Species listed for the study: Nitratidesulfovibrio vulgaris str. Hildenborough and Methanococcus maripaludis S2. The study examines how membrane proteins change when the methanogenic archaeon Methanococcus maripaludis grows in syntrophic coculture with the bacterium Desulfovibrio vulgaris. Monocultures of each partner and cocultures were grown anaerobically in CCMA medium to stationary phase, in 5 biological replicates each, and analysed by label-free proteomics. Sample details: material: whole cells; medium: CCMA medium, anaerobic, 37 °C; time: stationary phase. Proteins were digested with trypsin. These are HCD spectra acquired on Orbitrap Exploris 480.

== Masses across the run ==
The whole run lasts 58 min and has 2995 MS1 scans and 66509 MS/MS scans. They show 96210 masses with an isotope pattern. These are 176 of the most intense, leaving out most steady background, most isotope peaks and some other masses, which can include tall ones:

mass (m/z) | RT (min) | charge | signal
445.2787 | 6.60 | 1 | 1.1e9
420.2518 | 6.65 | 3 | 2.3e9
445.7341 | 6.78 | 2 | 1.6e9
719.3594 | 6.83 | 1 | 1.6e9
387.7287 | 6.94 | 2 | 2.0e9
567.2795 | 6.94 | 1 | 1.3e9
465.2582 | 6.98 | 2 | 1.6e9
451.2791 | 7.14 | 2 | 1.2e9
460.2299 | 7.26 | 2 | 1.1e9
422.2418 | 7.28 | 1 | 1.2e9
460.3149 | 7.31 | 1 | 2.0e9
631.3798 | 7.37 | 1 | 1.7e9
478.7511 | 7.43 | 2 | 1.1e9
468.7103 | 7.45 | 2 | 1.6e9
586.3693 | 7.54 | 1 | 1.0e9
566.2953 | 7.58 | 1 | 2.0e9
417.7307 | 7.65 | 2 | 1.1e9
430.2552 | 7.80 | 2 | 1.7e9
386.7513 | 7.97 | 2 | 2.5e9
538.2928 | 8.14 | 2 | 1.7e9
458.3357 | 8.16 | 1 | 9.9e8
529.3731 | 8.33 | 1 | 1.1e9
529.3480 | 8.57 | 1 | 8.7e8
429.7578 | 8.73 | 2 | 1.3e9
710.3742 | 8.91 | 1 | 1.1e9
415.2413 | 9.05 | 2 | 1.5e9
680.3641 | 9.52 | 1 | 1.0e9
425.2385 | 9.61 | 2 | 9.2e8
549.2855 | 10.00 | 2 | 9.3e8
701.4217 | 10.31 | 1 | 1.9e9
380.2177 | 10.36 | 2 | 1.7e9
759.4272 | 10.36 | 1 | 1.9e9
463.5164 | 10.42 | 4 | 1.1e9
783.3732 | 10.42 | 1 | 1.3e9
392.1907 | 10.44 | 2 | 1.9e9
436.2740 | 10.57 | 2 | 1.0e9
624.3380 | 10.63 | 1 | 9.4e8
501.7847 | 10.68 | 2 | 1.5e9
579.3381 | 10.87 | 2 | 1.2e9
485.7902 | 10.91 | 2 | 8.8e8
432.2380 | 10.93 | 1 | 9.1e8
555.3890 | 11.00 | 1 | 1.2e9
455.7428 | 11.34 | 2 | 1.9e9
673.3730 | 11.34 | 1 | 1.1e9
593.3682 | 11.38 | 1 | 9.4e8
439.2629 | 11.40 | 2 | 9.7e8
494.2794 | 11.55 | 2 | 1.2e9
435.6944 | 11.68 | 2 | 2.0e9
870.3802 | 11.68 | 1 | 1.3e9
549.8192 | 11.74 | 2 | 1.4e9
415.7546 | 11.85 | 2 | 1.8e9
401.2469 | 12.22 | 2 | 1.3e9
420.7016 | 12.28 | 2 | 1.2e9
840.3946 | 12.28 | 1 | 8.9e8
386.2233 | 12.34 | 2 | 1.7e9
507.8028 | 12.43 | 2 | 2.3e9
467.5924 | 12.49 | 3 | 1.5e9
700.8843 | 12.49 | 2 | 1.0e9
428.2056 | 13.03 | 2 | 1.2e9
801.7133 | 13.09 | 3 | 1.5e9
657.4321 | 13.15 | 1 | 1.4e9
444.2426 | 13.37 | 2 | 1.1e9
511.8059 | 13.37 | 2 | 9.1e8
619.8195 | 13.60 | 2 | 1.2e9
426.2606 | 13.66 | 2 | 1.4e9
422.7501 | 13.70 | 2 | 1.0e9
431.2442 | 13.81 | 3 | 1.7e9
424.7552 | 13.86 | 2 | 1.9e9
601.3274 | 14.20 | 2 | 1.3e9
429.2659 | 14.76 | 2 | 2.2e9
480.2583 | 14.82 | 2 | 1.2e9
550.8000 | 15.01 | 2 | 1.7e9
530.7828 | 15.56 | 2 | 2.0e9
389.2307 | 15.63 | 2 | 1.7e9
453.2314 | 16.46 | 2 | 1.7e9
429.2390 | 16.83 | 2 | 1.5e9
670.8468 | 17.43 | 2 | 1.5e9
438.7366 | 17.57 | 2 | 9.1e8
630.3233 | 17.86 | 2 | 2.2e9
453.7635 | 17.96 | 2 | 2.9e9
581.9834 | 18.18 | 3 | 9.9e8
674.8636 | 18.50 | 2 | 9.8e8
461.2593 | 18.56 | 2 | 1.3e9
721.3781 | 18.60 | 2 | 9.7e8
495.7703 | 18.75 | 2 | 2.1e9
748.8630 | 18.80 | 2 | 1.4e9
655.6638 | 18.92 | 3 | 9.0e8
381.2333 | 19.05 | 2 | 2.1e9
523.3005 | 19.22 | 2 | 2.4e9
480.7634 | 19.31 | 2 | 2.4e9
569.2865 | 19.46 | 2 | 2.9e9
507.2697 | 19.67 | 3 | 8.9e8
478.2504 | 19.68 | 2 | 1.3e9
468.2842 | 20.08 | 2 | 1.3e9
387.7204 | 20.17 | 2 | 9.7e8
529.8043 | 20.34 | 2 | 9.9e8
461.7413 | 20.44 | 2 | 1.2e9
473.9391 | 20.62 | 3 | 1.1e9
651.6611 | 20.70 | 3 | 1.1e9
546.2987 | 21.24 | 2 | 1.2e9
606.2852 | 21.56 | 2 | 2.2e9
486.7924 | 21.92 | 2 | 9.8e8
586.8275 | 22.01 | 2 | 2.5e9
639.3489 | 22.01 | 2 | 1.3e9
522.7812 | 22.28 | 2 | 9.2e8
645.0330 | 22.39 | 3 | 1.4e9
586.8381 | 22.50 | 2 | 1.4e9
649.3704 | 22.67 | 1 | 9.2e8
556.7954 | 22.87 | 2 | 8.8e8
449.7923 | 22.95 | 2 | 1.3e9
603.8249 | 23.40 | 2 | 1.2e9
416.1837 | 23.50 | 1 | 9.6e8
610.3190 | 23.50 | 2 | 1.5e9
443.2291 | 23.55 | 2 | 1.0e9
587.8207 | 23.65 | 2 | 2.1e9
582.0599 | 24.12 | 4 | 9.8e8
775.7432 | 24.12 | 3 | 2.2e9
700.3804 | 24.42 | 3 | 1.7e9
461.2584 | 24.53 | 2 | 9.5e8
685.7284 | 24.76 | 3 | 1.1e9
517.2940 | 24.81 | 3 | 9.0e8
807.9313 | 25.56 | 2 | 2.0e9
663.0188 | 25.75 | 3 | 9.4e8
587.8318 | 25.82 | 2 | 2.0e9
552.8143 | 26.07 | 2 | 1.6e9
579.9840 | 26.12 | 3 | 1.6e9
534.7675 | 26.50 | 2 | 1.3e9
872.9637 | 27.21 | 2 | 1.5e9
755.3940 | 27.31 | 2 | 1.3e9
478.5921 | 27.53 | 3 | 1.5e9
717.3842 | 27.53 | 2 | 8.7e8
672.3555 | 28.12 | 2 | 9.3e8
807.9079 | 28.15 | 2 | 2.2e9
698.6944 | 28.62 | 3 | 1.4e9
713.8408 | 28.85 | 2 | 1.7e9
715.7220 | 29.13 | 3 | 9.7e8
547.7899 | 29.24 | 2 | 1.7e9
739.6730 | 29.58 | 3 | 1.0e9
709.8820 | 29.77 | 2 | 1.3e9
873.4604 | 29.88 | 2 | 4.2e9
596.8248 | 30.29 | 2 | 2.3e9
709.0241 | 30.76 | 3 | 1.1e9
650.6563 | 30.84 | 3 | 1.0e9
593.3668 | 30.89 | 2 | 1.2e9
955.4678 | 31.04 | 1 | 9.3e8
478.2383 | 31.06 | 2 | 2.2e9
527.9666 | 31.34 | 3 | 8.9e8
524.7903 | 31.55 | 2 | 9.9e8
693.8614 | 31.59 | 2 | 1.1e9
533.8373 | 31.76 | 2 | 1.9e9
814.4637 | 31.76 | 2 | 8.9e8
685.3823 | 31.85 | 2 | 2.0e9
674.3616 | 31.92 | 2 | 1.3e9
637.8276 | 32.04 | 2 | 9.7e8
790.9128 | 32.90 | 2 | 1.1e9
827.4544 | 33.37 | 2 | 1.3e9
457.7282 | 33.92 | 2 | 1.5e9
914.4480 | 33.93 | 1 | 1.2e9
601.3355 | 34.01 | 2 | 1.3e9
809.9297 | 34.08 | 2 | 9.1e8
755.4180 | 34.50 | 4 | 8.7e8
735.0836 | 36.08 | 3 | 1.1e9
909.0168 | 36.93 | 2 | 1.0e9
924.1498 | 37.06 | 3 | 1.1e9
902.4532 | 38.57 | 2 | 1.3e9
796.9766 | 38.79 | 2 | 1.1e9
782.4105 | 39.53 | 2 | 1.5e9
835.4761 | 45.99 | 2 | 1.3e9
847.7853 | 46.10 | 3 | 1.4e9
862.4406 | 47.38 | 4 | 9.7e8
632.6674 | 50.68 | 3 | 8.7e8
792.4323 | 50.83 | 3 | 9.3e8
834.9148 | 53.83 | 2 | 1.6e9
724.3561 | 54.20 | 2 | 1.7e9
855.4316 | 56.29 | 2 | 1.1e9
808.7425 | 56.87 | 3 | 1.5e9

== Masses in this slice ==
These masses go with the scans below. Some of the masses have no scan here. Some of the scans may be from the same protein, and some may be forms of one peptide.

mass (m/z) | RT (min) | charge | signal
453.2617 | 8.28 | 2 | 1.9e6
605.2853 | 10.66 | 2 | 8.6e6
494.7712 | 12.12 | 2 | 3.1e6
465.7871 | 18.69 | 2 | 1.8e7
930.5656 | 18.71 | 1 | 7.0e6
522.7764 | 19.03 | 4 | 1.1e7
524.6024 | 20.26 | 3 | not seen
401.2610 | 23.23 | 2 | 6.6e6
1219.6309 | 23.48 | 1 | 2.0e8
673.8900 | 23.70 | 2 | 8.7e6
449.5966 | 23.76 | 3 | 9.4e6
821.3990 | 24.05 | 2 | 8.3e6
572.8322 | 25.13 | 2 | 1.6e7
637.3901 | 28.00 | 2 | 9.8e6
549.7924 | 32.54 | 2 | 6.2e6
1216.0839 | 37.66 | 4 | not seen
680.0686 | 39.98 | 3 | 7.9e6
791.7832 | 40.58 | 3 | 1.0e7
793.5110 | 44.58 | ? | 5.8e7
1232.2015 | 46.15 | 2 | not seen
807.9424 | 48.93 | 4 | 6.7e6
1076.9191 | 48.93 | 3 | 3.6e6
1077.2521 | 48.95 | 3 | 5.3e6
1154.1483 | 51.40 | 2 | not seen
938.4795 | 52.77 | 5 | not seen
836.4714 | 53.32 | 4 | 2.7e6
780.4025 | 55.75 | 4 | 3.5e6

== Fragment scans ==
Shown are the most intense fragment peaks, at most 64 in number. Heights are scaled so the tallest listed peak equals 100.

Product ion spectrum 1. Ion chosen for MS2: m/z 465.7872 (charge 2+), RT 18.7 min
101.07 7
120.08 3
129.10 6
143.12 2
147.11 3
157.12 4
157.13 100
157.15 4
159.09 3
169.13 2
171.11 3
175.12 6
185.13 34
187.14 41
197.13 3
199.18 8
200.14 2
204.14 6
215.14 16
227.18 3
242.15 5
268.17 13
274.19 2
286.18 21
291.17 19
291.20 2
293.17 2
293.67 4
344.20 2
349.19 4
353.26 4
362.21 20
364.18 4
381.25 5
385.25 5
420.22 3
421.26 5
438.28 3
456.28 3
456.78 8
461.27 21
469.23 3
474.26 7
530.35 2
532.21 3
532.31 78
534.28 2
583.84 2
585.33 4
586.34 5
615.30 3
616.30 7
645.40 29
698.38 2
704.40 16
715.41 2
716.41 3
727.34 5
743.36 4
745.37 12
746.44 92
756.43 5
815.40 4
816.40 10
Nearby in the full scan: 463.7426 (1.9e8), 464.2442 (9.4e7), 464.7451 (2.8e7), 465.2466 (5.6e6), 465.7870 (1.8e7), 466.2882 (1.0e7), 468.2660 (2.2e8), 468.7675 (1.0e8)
Matched peaks: 129.10 is y1-H2O | 143.12 is internal AV-CO | 147.11 is y1 | 157.13 is a2 | 171.11 is internal AV | 185.13 is b2 | 187.14 is internal IT-CO | 197.13 is internal IT-H2O | 204.14 is y2 | 215.14 is internal IT | 242.15 is internal AVA | 268.17 is b3-H2O | 286.18 is b3 | 291.17 is y3 | 344.20 is y4-H2O | 362.21 is y4 | 381.25 is b4-H2O | 385.25 is internal TIAV | 421.26 is y9-H2O++ | 456.78 is prec-H2O++ | 461.27 is y5 | 532.31 is y6 | 645.40 is y7 | 746.44 is y8
Sequences that fit: {"AITIAVASGK": "confident, 99%"}
Source protein: Walker type ATPase (MMP0593, Q6LZN1, Methanococcus maripaludis)

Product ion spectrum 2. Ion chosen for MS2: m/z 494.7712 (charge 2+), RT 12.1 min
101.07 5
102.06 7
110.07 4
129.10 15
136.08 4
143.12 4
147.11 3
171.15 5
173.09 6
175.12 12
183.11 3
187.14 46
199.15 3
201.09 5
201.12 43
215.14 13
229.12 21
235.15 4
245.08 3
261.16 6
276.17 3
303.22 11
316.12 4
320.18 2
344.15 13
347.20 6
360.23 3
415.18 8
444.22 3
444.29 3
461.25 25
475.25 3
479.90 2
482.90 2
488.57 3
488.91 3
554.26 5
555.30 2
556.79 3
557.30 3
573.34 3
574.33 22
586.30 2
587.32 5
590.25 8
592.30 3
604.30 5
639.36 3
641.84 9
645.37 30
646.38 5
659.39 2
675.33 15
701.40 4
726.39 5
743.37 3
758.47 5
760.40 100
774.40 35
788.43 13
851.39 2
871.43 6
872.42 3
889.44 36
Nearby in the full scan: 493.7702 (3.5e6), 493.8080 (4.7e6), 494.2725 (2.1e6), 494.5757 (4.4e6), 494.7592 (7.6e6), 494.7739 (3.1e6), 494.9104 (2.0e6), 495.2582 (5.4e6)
Matched peaks: 102.06 is imm(E) | 129.10 is y1-H2O | 147.11 is y1 | 187.14 is a2 | 215.14 is b2 | 261.16 is y2 | 316.12 is internal AED | 360.23 is y3 | 475.25 is y4 | 604.30 is y5 | 675.33 is y6 | 774.40 is y7
Sequences that fit: {"TIVAEDVNK": "confident, 99%"}
Source protein: Tetrahydromethanopterin:alpha-L-glutamate ligase (mptN, Q6LZC7, Methanococcus maripaludis)
Apparently also in the isolation window: VEDALNATR/2 at m/z 494.76, with 175.12 is y1 | 229.12 is b2 | 276.17 is y2 | 344.15 is b3 | 347.20 is y3 | 415.18 is b4 | 461.25 is y4 | 574.33 is y5 | 645.37 is y6 | 760.40 is y7 | 889.44 is y8

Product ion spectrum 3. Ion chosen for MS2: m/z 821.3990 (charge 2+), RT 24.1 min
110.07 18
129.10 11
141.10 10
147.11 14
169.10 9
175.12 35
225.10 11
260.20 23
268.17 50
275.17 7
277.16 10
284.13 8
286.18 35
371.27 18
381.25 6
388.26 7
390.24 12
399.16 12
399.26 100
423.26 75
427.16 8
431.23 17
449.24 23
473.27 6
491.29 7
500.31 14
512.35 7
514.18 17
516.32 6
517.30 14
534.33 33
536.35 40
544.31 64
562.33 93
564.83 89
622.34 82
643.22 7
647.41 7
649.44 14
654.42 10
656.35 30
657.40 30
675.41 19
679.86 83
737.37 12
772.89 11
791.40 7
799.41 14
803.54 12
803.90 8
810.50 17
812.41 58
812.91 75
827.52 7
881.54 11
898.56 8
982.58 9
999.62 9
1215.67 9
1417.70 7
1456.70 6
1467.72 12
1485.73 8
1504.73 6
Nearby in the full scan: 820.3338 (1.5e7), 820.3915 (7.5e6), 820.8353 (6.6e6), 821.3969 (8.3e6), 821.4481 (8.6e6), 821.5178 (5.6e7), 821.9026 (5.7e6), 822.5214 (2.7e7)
Matched peaks: 110.07 is imm(H) | 129.10 is y1-H2O | 147.11 is y1 | 225.10 is b2 | 275.17 is y3 | 388.26 is y4 | 399.16 is a4 | 427.16 is b4 | 517.30 is y5 | 1417.70 is y14 | 1504.73 is y15
Sequences that fit: {"HSDSPAAQSIMELGAK": "possible, 60%", "HSDSPAAQAIM[+15.9949]ELGAK": "unlikely, 30%"}
Source protein: Walker type ATPase (MMP0593, Q6LZN1, Methanococcus maripaludis), if the peptide is right

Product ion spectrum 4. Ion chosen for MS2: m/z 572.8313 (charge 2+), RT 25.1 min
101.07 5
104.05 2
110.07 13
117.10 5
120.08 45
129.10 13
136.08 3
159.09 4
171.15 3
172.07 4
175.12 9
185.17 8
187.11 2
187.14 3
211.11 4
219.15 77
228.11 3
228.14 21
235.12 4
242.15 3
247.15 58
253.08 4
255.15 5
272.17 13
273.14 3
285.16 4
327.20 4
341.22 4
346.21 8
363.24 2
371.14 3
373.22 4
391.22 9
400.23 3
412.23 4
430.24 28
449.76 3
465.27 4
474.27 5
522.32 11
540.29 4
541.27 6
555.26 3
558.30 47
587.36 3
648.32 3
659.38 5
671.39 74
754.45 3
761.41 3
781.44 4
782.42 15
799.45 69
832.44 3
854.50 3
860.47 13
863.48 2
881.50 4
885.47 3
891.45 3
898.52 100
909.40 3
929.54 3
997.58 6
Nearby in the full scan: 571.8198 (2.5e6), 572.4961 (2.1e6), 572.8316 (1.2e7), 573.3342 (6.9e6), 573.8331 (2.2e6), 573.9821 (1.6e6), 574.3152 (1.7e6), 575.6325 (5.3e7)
Matched peaks: 101.07 is imm(Q) | 120.08 is imm(F) | 175.12 is y1 | 219.15 is a2 | 228.14 is internal VQ | 242.15 is internal QL | 247.15 is b2 | 255.15 is y2-NH3 | 272.17 is y2 | 341.22 is internal VQL | 346.21 is b3 | 373.22 is y3 | 391.22 is y7-H2O++ | 400.23 is y7++ | 412.23 is y4-H2O | 430.24 is y4 | 449.76 is y8++ | 474.27 is b4 | 540.29 is y5-H2O | 541.27 is y5-NH3 | 558.30 is y5 | 587.36 is b5 | 671.39 is y6 | 781.44 is y7-H2O | 782.42 is y7-NH3 | 799.45 is y7 | 881.50 is y8-NH3 | 898.52 is y8 | 997.58 is y9
Sequences that fit: {"FVVQLQGTPR": "confident, 99%"}
Source protein: Ech hydrogenase, subunit EchF, putative (DVU_0429, Q72EY9, Nitratidesulfovibrio vulgaris)
Apparently also in the isolation window: LVNWEKVENFRQNAMNPEHPHIR/5 at m/z 572.49, with 327.20 is b3 | 522.32 is y4 | 659.38 is y5 | 885.47 is y7

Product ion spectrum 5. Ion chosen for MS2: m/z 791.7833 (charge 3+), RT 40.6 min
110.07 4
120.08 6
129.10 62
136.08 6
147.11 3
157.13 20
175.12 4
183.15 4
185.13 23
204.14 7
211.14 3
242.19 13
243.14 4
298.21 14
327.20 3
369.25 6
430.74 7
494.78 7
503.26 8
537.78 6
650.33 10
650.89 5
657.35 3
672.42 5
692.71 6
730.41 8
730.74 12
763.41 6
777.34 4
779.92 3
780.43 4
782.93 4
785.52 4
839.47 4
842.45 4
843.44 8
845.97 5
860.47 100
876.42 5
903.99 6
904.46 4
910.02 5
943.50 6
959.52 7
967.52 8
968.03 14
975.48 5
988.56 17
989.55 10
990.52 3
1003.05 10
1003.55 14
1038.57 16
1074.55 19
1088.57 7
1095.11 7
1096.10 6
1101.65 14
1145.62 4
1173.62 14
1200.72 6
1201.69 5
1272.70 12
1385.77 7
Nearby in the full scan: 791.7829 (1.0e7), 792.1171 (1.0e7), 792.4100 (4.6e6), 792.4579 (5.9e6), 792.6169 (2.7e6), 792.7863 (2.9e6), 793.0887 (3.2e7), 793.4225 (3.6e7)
Matched peaks: 120.08 is imm(F) | 129.10 is y1-H2O | 147.11 is y1 | 157.13 is a2 | 183.15 is internal PL-CO | 185.13 is b2 | 204.14 is y2 | 211.14 is internal PL | 242.19 is internal LK | 298.21 is b3 | 369.25 is b4 | 430.74 is y8++ | 494.78 is y9++ | 503.26 is y5 | 537.78 is b10++ | 650.33 is y6 | 692.71 is y19+++ | 730.41 is y20+++ | 730.74 is y20+++ M+1 | 763.41 is y7 | 843.44 is y8-NH3 | 845.97 is y15++ | 860.47 is y8 | 910.02 is y16++ | 959.52 is b9 | 967.52 is y17++ | 968.03 is y17++ M+1 | 988.56 is y9 | 1003.05 is y18++ | 1003.55 is y18++ M+1 | 1038.57 is y19++ | 1074.55 is b10 | 1095.11 is y20++ | 1101.65 is y10 | 1173.62 is b11 | 1200.72 is y11 | 1272.70 is b12 | 1385.77 is b13
Sequences that fit: {"ALIAADKFEDVVLKPLFGNQGK": "confident, 99%"}
Source protein: Tetrahydromethanopterin:alpha-L-glutamate ligase (mptN, Q6LZC7, Methanococcus maripaludis)

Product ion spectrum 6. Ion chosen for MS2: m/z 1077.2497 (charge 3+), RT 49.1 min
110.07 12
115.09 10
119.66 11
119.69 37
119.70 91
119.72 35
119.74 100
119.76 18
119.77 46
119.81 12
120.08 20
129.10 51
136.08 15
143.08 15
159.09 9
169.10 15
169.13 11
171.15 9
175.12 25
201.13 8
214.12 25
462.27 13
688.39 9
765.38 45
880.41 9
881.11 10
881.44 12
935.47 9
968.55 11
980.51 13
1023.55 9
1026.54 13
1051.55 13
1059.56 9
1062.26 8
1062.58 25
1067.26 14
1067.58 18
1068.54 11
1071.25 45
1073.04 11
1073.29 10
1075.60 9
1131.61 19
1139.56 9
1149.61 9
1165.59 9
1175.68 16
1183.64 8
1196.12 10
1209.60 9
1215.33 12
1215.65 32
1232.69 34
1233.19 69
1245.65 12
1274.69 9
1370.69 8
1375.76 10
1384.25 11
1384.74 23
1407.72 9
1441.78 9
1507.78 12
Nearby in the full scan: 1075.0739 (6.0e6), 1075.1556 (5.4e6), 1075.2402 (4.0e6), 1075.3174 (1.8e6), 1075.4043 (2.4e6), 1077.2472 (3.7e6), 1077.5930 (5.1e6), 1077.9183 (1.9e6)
Matched peaks: 171.15 is a2 | 175.12 is y1 | 462.27 is y4 | 765.38 is y7 | 880.41 is y8 | 968.55 is b9 | 1023.55 is y19++ | 1071.25 is prec-NH3+++ | 1183.64 is b11 | 1232.69 is b23++ | 1233.19 is b23++ M+1 | 1384.25 is b26++ | 1384.74 is b26++ M+1
Sequences that fit: {"VVSIANRVETNVLGAIINRVTEDSSELSSR as its M+1 isotope": "unlikely, 25%", "VVSIANRVETNVLGAIIN[+0.9840]RVTEDSSELSSR": "unlikely, 20%", "VVSIANRVETN[+0.9840]VLGAIINRVTEDSSELSSR": "unlikely, 10%", "none of these": "possible, 45%"}
Source protein: Walker type ATPase (MMP0593, Q6LZN1, Methanococcus maripaludis), if the peptide is right

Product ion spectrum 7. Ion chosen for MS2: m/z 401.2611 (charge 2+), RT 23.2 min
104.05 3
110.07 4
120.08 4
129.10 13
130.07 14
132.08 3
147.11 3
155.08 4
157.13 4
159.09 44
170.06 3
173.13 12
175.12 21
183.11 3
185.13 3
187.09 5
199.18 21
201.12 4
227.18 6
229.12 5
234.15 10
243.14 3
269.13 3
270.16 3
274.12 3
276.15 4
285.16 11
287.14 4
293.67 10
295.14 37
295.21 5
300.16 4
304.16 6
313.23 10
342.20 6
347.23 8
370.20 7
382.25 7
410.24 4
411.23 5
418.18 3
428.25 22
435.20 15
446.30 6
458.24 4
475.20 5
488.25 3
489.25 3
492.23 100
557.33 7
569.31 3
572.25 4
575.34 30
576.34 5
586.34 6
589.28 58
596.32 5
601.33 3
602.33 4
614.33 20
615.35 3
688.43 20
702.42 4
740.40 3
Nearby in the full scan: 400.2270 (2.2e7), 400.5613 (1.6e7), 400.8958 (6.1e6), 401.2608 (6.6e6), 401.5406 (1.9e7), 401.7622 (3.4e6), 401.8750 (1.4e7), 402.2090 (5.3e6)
Matched peaks: 129.10 is y1-H2O | 147.11 is y1 | 199.18 is a2 | 227.18 is b2 | 234.15 is y2 | 347.23 is y3 | 446.30 is y4 | 557.33 is y5-H2O | 575.34 is y5 | 688.43 is y6
Sequences that fit: {"LLEVLSK": "confident, 99%"}
Source protein: Walker type ATPase (MMP0593, Q6LZN1, Methanococcus maripaludis)
Apparently also in the isolation window: KALDWPGMER/3 at m/z 401.54, with 175.12 is y1 | 304.16 is y2 | 313.23 is b3 | 428.25 is b4 | 435.20 is y3 | 492.23 is y4 | 589.28 is y5 | 614.33 is b5

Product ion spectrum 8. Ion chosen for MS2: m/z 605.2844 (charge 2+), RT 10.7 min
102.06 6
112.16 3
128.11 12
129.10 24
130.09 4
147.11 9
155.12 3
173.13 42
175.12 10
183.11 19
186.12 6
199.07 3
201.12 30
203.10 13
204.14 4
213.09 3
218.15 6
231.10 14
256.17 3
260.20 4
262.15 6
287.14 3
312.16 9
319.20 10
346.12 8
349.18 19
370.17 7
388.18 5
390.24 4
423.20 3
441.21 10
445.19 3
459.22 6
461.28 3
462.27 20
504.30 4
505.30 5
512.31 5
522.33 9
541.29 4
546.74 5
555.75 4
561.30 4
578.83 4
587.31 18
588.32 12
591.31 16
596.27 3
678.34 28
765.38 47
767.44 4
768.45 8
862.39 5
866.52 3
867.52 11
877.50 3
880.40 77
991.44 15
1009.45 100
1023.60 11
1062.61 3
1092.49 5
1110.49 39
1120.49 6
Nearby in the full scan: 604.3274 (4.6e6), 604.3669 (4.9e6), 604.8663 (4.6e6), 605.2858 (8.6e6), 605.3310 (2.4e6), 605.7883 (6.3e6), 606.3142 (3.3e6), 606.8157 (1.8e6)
Matched peaks: 102.06 is imm(E) | 173.13 is a2 | 175.12 is y1 | 183.11 is b2-H2O | 201.12 is b2 | 203.10 is internal TE-CO | 213.09 is internal TE-H2O | 231.10 is internal TE | 262.15 is y2 | 312.16 is b3-H2O | 349.18 is y3 | 445.19 is b4 | 462.27 is y4 | 546.74 is y10-H2O++ | 555.75 is y10++ | 591.31 is y5 | 678.34 is y6 | 765.38 is y7 | 862.39 is y8-H2O | 880.40 is y8 | 991.44 is y9-H2O | 1009.45 is y9 | 1092.49 is y10-H2O | 1110.49 is y10
Sequences that fit: {"VTEDSSELSSR": "confident, 99%"}
Source protein: Walker type ATPase (MMP0593, Q6LZN1, Methanococcus maripaludis)

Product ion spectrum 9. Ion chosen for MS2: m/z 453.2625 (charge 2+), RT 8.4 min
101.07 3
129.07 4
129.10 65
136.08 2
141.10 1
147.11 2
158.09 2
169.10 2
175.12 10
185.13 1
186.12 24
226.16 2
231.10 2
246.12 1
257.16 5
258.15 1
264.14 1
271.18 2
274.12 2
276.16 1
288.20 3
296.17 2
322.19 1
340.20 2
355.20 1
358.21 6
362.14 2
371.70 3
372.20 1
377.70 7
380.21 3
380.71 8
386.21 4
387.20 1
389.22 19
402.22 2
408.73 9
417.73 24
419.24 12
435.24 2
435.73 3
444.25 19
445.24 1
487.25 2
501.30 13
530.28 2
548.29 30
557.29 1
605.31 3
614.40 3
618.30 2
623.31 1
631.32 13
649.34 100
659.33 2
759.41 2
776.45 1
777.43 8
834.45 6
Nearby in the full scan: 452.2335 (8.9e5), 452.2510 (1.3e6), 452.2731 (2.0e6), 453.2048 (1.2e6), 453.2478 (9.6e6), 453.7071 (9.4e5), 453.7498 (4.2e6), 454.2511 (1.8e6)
Matched peaks: 101.07 is a1 | 129.10 is y1-H2O | 136.08 is imm(Y) | 147.11 is y1 | 258.15 is y2-H2O | 264.14 is a2 | 274.12 is b2-H2O | 276.16 is y2 | 387.20 is b3-H2O | 444.25 is prec-H2O++ | 501.30 is y4 | 759.41 is b6
Sequences that fit: {"QYIPKEK": "probable, 90%"}
Source protein: Walker type ATPase (MMP0593, Q6LZN1, Methanococcus maripaludis)
Apparently also in the isolation window: AGKTEMLR/2 at m/z 453.25, with 129.07 is b2 | 175.12 is y1 | 257.16 is b3 | 288.20 is y2 | 358.21 is b4 | 419.24 is y3 | 487.25 is b5 | 548.29 is y4 | 618.30 is b6 | 649.34 is y5 | 777.43 is y6 | 834.45 is y7

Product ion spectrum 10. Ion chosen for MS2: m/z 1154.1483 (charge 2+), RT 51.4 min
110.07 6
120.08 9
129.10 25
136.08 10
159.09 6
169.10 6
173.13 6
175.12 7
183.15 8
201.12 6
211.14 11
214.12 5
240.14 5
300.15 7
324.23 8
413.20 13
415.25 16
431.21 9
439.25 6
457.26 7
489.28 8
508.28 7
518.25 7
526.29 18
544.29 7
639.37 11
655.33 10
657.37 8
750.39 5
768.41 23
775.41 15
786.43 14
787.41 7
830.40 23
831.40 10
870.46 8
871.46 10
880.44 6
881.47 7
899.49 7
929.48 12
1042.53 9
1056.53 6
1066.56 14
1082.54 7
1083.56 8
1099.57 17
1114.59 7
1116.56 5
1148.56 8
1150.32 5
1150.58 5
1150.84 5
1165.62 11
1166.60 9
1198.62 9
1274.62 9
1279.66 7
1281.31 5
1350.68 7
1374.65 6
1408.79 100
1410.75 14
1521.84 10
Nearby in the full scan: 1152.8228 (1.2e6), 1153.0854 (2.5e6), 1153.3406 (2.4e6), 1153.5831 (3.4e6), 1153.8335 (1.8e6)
Matched peaks: 173.13 is a2 | 175.12 is y1 | 183.15 is internal IP-CO | 201.12 is b2 | 211.14 is internal IP | 214.12 is internal NV | 324.23 is internal IPI | 413.20 is b4-H2O | 431.21 is b4 | 457.26 is internal IETI | 489.28 is y4 | 526.29 is b5-H2O | 544.29 is b5 | 639.37 is b6-H2O | 657.37 is b6 | 768.41 is b7-H2O | 786.43 is b7 | 830.40 is y7 | 929.48 is y8 | 1042.53 is y9 | 1082.54 is y10-NH3 | 1099.57 is y10 | 1198.62 is y11 | 1408.79 is y13 | 1521.84 is y14
Sequences that fit: {"SIETILEIPIVGIVPEDTNVR": "confident, 99%"}
Source protein: Walker type ATPase (MMP0593, Q6LZN1, Methanococcus maripaludis)

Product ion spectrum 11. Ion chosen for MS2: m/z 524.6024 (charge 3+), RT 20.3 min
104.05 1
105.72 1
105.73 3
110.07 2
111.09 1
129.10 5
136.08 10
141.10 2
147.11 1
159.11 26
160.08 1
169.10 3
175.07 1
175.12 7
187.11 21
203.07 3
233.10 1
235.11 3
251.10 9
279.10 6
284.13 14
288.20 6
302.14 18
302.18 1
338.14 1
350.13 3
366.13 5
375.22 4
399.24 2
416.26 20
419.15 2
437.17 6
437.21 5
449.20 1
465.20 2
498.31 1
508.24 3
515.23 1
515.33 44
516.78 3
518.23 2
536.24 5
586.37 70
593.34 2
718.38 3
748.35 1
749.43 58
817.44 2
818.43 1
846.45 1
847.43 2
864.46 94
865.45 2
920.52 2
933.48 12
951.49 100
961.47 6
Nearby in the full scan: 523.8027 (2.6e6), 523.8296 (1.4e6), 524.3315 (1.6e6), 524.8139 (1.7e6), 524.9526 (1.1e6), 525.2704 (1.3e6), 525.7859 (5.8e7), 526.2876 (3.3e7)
Matched peaks: nothing assigned
Sequences that fit: no reliable match

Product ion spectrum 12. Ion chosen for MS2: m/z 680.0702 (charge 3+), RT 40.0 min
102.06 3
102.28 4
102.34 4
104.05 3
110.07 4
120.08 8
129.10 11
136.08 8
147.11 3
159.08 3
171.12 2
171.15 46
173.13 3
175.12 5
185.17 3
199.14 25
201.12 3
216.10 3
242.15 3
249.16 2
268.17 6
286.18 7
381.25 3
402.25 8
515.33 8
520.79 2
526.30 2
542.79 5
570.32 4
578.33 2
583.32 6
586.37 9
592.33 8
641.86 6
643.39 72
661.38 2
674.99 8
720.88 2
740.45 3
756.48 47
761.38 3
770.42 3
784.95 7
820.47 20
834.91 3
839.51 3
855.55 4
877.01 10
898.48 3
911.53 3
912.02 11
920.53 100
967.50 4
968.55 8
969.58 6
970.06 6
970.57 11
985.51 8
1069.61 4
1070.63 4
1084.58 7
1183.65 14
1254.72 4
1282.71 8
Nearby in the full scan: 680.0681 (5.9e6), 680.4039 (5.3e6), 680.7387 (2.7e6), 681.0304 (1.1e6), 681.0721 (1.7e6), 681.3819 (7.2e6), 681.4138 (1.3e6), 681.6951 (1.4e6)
Matched peaks: 102.06 is imm(E) | 171.15 is a2 | 173.13 is internal SI-CO | 175.12 is y1 | 199.14 is b2 | 201.12 is internal SI | 216.10 is internal TN | 242.15 is internal LGA | 268.17 is b3-H2O | 286.18 is b3 | 381.25 is b4-H2O | 402.25 is y3 | 515.33 is y4 | 526.30 is b10-H2O++ | 583.32 is b11-H2O++ | 586.37 is y5 | 592.33 is b11++ | 641.86 is b12++ | 643.39 is y6 | 740.45 is b7 | 756.48 is y7 | 784.95 is y14++ | 820.47 is y15++ | 839.51 is b8 | 855.55 is y8 | 877.01 is y16++ | 911.53 is y17-H2O++ | 912.02 is y17-NH3++ | 920.53 is y17++ | 968.55 is b9 | 970.06 is y18++ | 970.57 is y18++ M+1 | 1069.61 is b10 | 1183.65 is b11 | 1254.72 is a12 | 1282.71 is b12
Sequences that fit: {"VVSIANRVETNVLGAIINR": "confident, 99%"}
Source protein: Walker type ATPase (MMP0593, Q6LZN1, Methanococcus maripaludis)

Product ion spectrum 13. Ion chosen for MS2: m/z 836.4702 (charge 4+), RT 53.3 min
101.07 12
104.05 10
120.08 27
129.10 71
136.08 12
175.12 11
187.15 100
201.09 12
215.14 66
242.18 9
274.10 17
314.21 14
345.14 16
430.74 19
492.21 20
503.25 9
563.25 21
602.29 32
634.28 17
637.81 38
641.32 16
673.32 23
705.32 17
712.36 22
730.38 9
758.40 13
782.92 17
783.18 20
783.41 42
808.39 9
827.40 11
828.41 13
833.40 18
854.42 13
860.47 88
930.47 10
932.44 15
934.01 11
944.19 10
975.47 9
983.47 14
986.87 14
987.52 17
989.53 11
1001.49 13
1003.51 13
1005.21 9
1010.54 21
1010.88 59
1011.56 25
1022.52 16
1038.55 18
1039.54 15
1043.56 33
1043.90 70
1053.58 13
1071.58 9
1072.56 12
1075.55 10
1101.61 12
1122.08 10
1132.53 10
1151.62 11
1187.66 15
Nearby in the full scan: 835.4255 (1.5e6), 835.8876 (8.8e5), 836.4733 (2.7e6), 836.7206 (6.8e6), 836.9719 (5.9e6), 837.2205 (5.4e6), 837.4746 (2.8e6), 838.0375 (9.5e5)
Compared with scan 5, the neutral mass is about 969.52 Da heavier. Recurring here: that scan's y5, y8, y8++ and y19++. Moved by the same mass, divided by the ion's charge: that scan's b10++ to 1022.52 (b19++ here).
Matched peaks: 101.07 is imm(Q) | 120.08 is imm(F) | 129.10 is y1-H2O | 187.15 is a2 | 215.14 is b2 | 314.21 is b3 | 430.74 is y8++ | 503.25 is y5 | 782.92 is y29++++ | 783.18 is y29++++ M+1 | 860.47 is y8 | 986.87 is y27+++ | 1010.54 is y28+++ | 1010.88 is y28+++ M+1 | 1022.52 is b19++ | 1038.55 is y19++ | 1043.56 is y29+++ | 1043.90 is y29+++ M+1 | 1151.62 is y21++
Sequences that fit: {"TIVAEDVNKALIAADKFEDVVLKPLFGNQGK": "possible, 60%", "none of these": "possible, 40%"}
Source protein: Tetrahydromethanopterin:alpha-L-glutamate ligase (mptN, Q6LZC7, Methanococcus maripaludis), if the peptide is right

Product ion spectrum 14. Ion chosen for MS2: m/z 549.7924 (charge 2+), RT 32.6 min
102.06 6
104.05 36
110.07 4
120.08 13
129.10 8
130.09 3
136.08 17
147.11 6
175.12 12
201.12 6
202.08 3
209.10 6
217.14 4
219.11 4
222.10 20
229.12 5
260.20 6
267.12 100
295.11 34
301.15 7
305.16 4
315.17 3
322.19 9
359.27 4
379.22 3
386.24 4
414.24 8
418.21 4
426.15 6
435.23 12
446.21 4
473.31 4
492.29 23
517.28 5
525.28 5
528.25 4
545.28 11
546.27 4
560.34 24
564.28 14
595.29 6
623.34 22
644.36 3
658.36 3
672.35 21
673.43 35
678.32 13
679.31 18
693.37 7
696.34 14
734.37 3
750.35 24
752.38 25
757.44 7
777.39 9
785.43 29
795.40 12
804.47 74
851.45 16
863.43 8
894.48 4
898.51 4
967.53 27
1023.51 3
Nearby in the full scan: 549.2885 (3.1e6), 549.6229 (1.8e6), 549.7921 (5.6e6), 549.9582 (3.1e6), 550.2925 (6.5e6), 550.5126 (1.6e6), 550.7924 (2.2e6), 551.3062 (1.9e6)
Matched peaks: 104.05 is imm(M) | 129.10 is y1-H2O | 130.09 is y1-NH3 | 136.08 is imm(Y) | 147.11 is y1 | 201.12 is internal LS | 202.08 is internal SN | 260.20 is y2 | 267.12 is a2 | 295.11 is b2 | 301.15 is internal SNV | 315.17 is internal LSN | 359.27 is y3 | 414.24 is internal LSNV | 426.15 is b3 | 446.21 is internal MLSN | 473.31 is y4 | 560.34 is y5 | 673.43 is y6 | 804.47 is y7 | 967.53 is y8
Sequences that fit: {"MYMLSNVLK": "confident, 99%"}
Source protein: Ech hydrogenase, subunit EchF, putative (DVU_0429, Q72EY9, Nitratidesulfovibrio vulgaris)

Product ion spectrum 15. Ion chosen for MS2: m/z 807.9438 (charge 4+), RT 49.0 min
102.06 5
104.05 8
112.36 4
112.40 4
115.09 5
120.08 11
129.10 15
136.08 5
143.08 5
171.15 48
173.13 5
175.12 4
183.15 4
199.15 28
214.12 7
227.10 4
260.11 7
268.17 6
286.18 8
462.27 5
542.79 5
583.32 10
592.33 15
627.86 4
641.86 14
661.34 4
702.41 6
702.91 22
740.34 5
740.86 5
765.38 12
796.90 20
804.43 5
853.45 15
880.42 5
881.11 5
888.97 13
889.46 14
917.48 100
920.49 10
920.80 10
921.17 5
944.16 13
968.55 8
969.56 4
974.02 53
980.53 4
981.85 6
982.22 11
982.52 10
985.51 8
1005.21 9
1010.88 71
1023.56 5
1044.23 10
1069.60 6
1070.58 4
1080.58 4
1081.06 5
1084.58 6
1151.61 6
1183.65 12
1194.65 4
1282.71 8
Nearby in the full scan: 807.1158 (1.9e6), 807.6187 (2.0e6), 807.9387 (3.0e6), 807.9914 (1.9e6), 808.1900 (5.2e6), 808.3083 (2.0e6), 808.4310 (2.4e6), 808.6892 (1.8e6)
Against scan 12, this peptide measures about 1190.56 Da heavier. Shared peaks include that scan's b3, b9, b10, b11, b11++, b12, b12++ and y1.
Matched peaks: 102.06 is imm(E) | 171.15 is a2 | 175.12 is y1 | 199.15 is b2 | 214.12 is internal NV | 268.17 is b3-H2O | 286.18 is b3 | 462.27 is y4 | 583.32 is b11-H2O++ | 592.33 is b11++ | 641.86 is b12++ | 765.38 is y7 | 796.90 is y14++ | 853.45 is y15++ | 888.97 is y16++ | 917.48 is y17++ | 920.49 is y25+++ | 944.16 is y26+++ | 968.55 is b9 | 974.02 is y18++ | 1010.88 is y28+++ | 1023.56 is y19++ | 1069.60 is b10 | 1080.58 is y20++ | 1183.65 is b11 | 1282.71 is b12
Sequences that fit: {"VVSIANRVETNVLGAIINRVTEDSSELSSR": "confident, 99%"}
Source protein: Walker type ATPase (MMP0593, Q6LZN1, Methanococcus maripaludis)

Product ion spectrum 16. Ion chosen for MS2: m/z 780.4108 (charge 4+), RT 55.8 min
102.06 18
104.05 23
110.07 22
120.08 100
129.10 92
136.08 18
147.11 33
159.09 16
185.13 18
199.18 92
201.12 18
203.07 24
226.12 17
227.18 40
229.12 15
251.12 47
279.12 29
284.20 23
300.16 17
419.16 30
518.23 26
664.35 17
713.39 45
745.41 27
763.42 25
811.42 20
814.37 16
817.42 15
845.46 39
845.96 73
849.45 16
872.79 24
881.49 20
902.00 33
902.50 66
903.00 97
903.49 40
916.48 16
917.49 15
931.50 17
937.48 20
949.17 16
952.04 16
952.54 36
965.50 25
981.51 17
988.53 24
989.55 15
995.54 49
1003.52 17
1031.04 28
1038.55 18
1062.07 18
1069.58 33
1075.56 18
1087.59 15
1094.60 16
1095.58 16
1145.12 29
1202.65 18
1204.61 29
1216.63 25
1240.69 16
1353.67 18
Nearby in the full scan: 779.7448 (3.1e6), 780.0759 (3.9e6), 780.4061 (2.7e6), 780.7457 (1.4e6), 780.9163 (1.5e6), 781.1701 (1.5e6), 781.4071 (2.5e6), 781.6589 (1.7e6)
Matched peaks: nothing assigned
Sequences that fit: no confident match

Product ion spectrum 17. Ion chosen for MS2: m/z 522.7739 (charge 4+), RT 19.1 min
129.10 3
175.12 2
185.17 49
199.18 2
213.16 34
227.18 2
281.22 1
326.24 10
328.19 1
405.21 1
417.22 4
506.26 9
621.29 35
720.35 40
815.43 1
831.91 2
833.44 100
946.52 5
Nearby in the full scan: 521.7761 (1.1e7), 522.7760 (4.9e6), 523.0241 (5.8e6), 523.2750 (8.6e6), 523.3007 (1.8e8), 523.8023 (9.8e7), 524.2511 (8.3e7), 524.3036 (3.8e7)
Matched peaks: nothing assigned
Sequences that fit: no reliable match
A peptide near this m/z would explain some peaks: VILVDTTER/2 at m/z 523.30, with 175.12 is y1 | 213.16 is b2 | 326.24 is b3 | 405.21 is y3 | 506.26 is y4 | 621.29 is y5 | 720.35 is y6 | 833.44 is y7 | 946.52 is y8

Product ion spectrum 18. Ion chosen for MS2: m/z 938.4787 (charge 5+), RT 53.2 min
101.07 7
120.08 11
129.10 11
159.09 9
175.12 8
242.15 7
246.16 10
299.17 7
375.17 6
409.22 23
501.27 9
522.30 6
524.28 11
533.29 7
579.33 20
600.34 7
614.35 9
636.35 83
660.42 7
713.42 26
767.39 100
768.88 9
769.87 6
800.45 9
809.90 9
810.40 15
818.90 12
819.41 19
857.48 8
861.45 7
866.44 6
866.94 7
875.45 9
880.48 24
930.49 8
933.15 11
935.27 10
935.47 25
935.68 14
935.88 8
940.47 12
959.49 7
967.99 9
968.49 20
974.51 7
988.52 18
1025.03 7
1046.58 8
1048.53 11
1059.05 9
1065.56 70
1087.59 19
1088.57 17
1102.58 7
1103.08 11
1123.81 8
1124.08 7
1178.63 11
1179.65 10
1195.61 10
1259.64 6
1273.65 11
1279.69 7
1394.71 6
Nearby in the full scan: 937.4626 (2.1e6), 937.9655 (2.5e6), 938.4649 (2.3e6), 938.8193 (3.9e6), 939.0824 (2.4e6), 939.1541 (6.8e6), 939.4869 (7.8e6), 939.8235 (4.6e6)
Matched peaks: nothing assigned
Sequences that fit: unidentified
A peptide near this m/z would explain some peaks: LSKGDLVSGMVGEFDTLQGIMGGIYAR/3 at m/z 938.82, with 175.12 is y1 | 246.16 is y2 | 409.22 is y3 | 501.27 is b5 | 522.30 is y4 | 579.33 is y5 | 614.35 is b6 | 636.35 is y6 | 767.39 is y7 | 800.45 is b8 | 857.48 is b9 | 880.48 is y8 | 988.52 is b10 | 1065.56 is y10 | 1087.59 is b11 | 1178.63 is y11 | 1273.65 is b13 | 1279.69 is y12 | 1394.71 is y13

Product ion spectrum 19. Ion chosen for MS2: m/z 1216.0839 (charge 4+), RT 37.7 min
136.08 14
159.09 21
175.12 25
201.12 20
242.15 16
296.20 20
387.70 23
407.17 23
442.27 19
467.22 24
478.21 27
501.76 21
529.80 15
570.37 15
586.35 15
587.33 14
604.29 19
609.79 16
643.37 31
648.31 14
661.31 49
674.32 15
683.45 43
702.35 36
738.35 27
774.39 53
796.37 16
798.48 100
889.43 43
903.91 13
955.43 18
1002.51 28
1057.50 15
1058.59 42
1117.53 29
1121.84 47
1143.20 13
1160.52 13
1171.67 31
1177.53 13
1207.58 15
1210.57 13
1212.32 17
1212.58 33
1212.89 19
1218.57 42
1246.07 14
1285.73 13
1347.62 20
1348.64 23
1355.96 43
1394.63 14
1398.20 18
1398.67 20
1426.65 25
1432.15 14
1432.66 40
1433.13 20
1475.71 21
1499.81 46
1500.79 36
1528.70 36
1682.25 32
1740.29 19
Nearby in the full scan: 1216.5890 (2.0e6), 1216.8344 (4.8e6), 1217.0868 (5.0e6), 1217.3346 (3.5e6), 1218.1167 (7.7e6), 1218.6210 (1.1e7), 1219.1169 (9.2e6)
Matched peaks: nothing assigned
Sequences that fit: no reliable match

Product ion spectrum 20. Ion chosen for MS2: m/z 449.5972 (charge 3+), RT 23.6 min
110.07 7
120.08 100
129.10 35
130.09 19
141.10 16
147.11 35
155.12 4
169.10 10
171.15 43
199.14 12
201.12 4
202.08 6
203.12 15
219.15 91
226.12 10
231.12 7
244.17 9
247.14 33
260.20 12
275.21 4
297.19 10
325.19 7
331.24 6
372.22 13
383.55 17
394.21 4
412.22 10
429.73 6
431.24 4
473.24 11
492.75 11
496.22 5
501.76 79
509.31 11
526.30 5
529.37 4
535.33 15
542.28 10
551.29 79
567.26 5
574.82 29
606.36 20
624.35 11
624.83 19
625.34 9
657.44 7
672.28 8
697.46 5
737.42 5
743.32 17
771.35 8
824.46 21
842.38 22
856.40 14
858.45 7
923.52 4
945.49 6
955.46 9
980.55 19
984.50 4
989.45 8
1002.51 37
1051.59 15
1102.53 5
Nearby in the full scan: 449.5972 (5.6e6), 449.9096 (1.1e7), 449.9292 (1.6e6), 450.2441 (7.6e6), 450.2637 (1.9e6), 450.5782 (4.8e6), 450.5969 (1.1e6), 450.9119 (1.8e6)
Matched peaks: 120.08 is imm(F) | 129.10 is y1-H2O | 130.09 is y1-NH3 | 147.11 is y1 | 171.15 is a2 | 199.14 is b2 | 226.12 is internal PAG | 275.21 is y2 | 325.19 is internal VPAG | 383.55 is y11+++ | 509.31 is y4 | 526.30 is y10++ | 574.82 is y11++ | 624.35 is y5 | 737.42 is y6 | 824.46 is y7 | 923.52 is y8 | 980.55 is y9 | 1051.59 is y10
Sequences that fit: {"VVPAGVSLDSFKK": "confident, 99%"}
Source protein: Walker type ATPase (MMP0593, Q6LZN1, Methanococcus maripaludis)
Apparently also in the isolation window: VFVGSDHAGFALK/3 at m/z 449.91, with 247.14 is b2 | 260.20 is y2 | 331.24 is y3 | 535.33 is y5 | 606.36 is y6 | 858.45 is y8 | 945.49 is y9 | 1002.51 is y10

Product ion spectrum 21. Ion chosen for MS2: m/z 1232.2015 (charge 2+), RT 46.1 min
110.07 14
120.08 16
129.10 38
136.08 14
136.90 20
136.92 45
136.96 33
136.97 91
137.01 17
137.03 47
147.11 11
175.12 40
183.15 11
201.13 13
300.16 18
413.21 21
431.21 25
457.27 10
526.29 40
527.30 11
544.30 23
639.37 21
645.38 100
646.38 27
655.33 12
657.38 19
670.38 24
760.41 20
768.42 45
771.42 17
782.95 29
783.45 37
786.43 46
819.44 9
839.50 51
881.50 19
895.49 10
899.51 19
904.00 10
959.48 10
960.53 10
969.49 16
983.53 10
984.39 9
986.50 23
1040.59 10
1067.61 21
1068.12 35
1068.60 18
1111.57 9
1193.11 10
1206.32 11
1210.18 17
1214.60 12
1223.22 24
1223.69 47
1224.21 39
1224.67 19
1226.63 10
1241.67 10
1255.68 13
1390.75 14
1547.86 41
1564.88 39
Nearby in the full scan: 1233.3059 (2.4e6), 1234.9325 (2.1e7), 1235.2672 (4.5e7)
Compared with scan 10, the neutral mass is about 156.11 Da heavier. The peaks in common include scan 10's b2, b4, b5, b6, b7 and y1. Shifted by that mass: that scan's y4 to 645.38 (y5 here), y7 to 986.50 (y8 here), y10 to 1255.68 (y11 here), y13 to 1564.88 (y14 here).
Matched peaks: 175.12 is y1 | 201.13 is b2 | 413.21 is b4-H2O | 431.21 is b4 | 457.27 is internal IETI | 526.29 is b5-H2O | 527.30 is y4-NH3 | 544.30 is b5 | 639.37 is b6-H2O | 645.38 is y5 | 657.38 is b6 | 760.41 is y6 | 768.42 is b7-H2O | 782.95 is y14++ | 783.45 is y14++ M+1 | 786.43 is b7 | 839.50 is y15++ | 881.50 is b8-H2O | 895.49 is y16-NH3++ | 899.51 is b8 | 904.00 is y16++ | 969.49 is y8-NH3 | 986.50 is y8 | 1067.61 is y19++ | 1068.12 is y19++ M+1 | 1223.69 is prec-NH3++ | 1255.68 is y11 | 1547.86 is y14-NH3 | 1564.88 is y14
Sequences that fit: {"SIETILEIPIVGIVPEDTNVRR": "confident, 99%"}
Source protein: Walker type ATPase (MMP0593, Q6LZN1, Methanococcus maripaludis)

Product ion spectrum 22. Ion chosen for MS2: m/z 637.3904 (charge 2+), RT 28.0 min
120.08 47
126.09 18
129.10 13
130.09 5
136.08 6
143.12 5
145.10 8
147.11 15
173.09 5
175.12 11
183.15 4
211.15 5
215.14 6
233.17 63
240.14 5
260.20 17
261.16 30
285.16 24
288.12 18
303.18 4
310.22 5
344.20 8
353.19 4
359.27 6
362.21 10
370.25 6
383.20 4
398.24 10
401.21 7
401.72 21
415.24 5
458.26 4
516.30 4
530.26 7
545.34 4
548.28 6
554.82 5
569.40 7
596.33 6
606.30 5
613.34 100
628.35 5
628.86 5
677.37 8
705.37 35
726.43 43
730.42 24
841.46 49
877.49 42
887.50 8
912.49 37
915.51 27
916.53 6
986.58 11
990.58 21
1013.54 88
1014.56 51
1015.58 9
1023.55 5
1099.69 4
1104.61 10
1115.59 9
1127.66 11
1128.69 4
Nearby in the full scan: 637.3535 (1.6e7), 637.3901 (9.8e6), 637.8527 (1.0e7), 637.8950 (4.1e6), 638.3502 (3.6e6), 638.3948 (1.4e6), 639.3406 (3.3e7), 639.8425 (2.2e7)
Matched peaks: 120.08 is imm(F) | 129.10 is y1-H2O | 130.09 is y1-NH3 | 147.11 is y1 | 260.20 is y2 | 303.18 is a3 | 310.22 is internal VPI | 353.19 is b7++ | 359.27 is y3 | 401.72 is b8++ | 458.26 is b9++ | 569.40 is y5 | 606.30 is b6 | 677.37 is a7 | 705.37 is b7 | 915.51 is b9 | 1127.66 is b11
Sequences that fit: {"RSSAFGVPIVLK": "confident, 99%"}
Source protein: Walker type ATPase (MMP0593, Q6LZN1, Methanococcus maripaludis)

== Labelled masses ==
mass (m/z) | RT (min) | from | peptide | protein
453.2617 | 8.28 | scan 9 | QYIPKEK | Walker type ATPase (Q6LZN1)
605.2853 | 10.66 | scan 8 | VTEDSSELSSR | Walker type ATPase (Q6LZN1)
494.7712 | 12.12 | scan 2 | TIVAEDVNK | mptN
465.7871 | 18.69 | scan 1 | AITIAVASGK | Walker type ATPase (Q6LZN1)
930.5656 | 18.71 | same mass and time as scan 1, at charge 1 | AITIAVASGK | Walker type ATPase (Q6LZN1)
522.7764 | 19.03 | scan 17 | no label | -
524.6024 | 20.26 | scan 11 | no label | -
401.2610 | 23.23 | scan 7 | LLEVLSK | Walker type ATPase (Q6LZN1)
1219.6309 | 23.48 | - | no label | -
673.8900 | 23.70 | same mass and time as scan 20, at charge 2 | VVPAGVSLDSFKK | Walker type ATPase (Q6LZN1)
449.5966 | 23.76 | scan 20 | VVPAGVSLDSFKK | Walker type ATPase (Q6LZN1)
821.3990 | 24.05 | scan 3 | HSDSPAAQSIMELGAK (uncertain) | Walker type ATPase (Q6LZN1), if the peptide is right
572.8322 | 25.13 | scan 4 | FVVQLQGTPR | Ech hydrogenase, subunit EchF, putative (Q72EY9)
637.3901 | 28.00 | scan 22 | RSSAFGVPIVLK | Walker type ATPase (Q6LZN1)
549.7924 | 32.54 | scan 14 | MYMLSNVLK | Ech hydrogenase, subunit EchF, putative (Q72EY9)
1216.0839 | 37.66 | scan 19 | no label | -
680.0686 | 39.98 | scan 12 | VVSIANRVETNVLGAIINR | Walker type ATPase (Q6LZN1)
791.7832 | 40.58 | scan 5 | ALIAADKFEDVVLKPLFGNQGK | mptN
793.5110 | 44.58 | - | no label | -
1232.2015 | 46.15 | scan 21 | SIETILEIPIVGIVPEDTNVRR | Walker type ATPase (Q6LZN1)
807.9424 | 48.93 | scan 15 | VVSIANRVETNVLGAIINRVTEDSSELSSR | Walker type ATPase (Q6LZN1)
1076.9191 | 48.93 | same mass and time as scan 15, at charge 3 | VVSIANRVETNVLGAIINRVTEDSSELSSR | Walker type ATPase (Q6LZN1)
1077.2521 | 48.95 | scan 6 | VVSIANRVETNVLGAIINRVTEDSSELSSR as its M+1 isotope (only a guess) | Walker type ATPase (Q6LZN1), if the peptide is right
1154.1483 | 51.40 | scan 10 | SIETILEIPIVGIVPEDTNVR | Walker type ATPase (Q6LZN1)
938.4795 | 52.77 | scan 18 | no label | -
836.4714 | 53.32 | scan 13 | TIVAEDVNKALIAADKFEDVVLKPLFGNQGK (uncertain) | mptN, if the peptide is right
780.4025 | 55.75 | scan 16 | no label | -

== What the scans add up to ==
- Scans 1, 7, 8, 9, 10, 12, 15, 20, 21 and 22: 10 peptides of Walker type ATPase (MMP0593, Q6LZN1, Methanococcus maripaludis). These scans cover residues 2-11, 82-94, 100-106, 153-215 and 236-242 of its 261 residues. Scans 3 and 6 may belong here too.
- Scans 2 and 5: 2 peptides of Tetrahydromethanopterin:alpha-L-glutamate ligase (mptN, Q6LZC7, Methanococcus maripaludis). These scans cover residues 116-146 of its 292 residues. Scan 13 may belong here too.
- Scans 4 and 14: 2 peptides of Ech hydrogenase, subunit EchF, putative (DVU_0429, Q72EY9, Nitratidesulfovibrio vulgaris). These scans cover residues 1-9 and 102-111 of its 133 residues.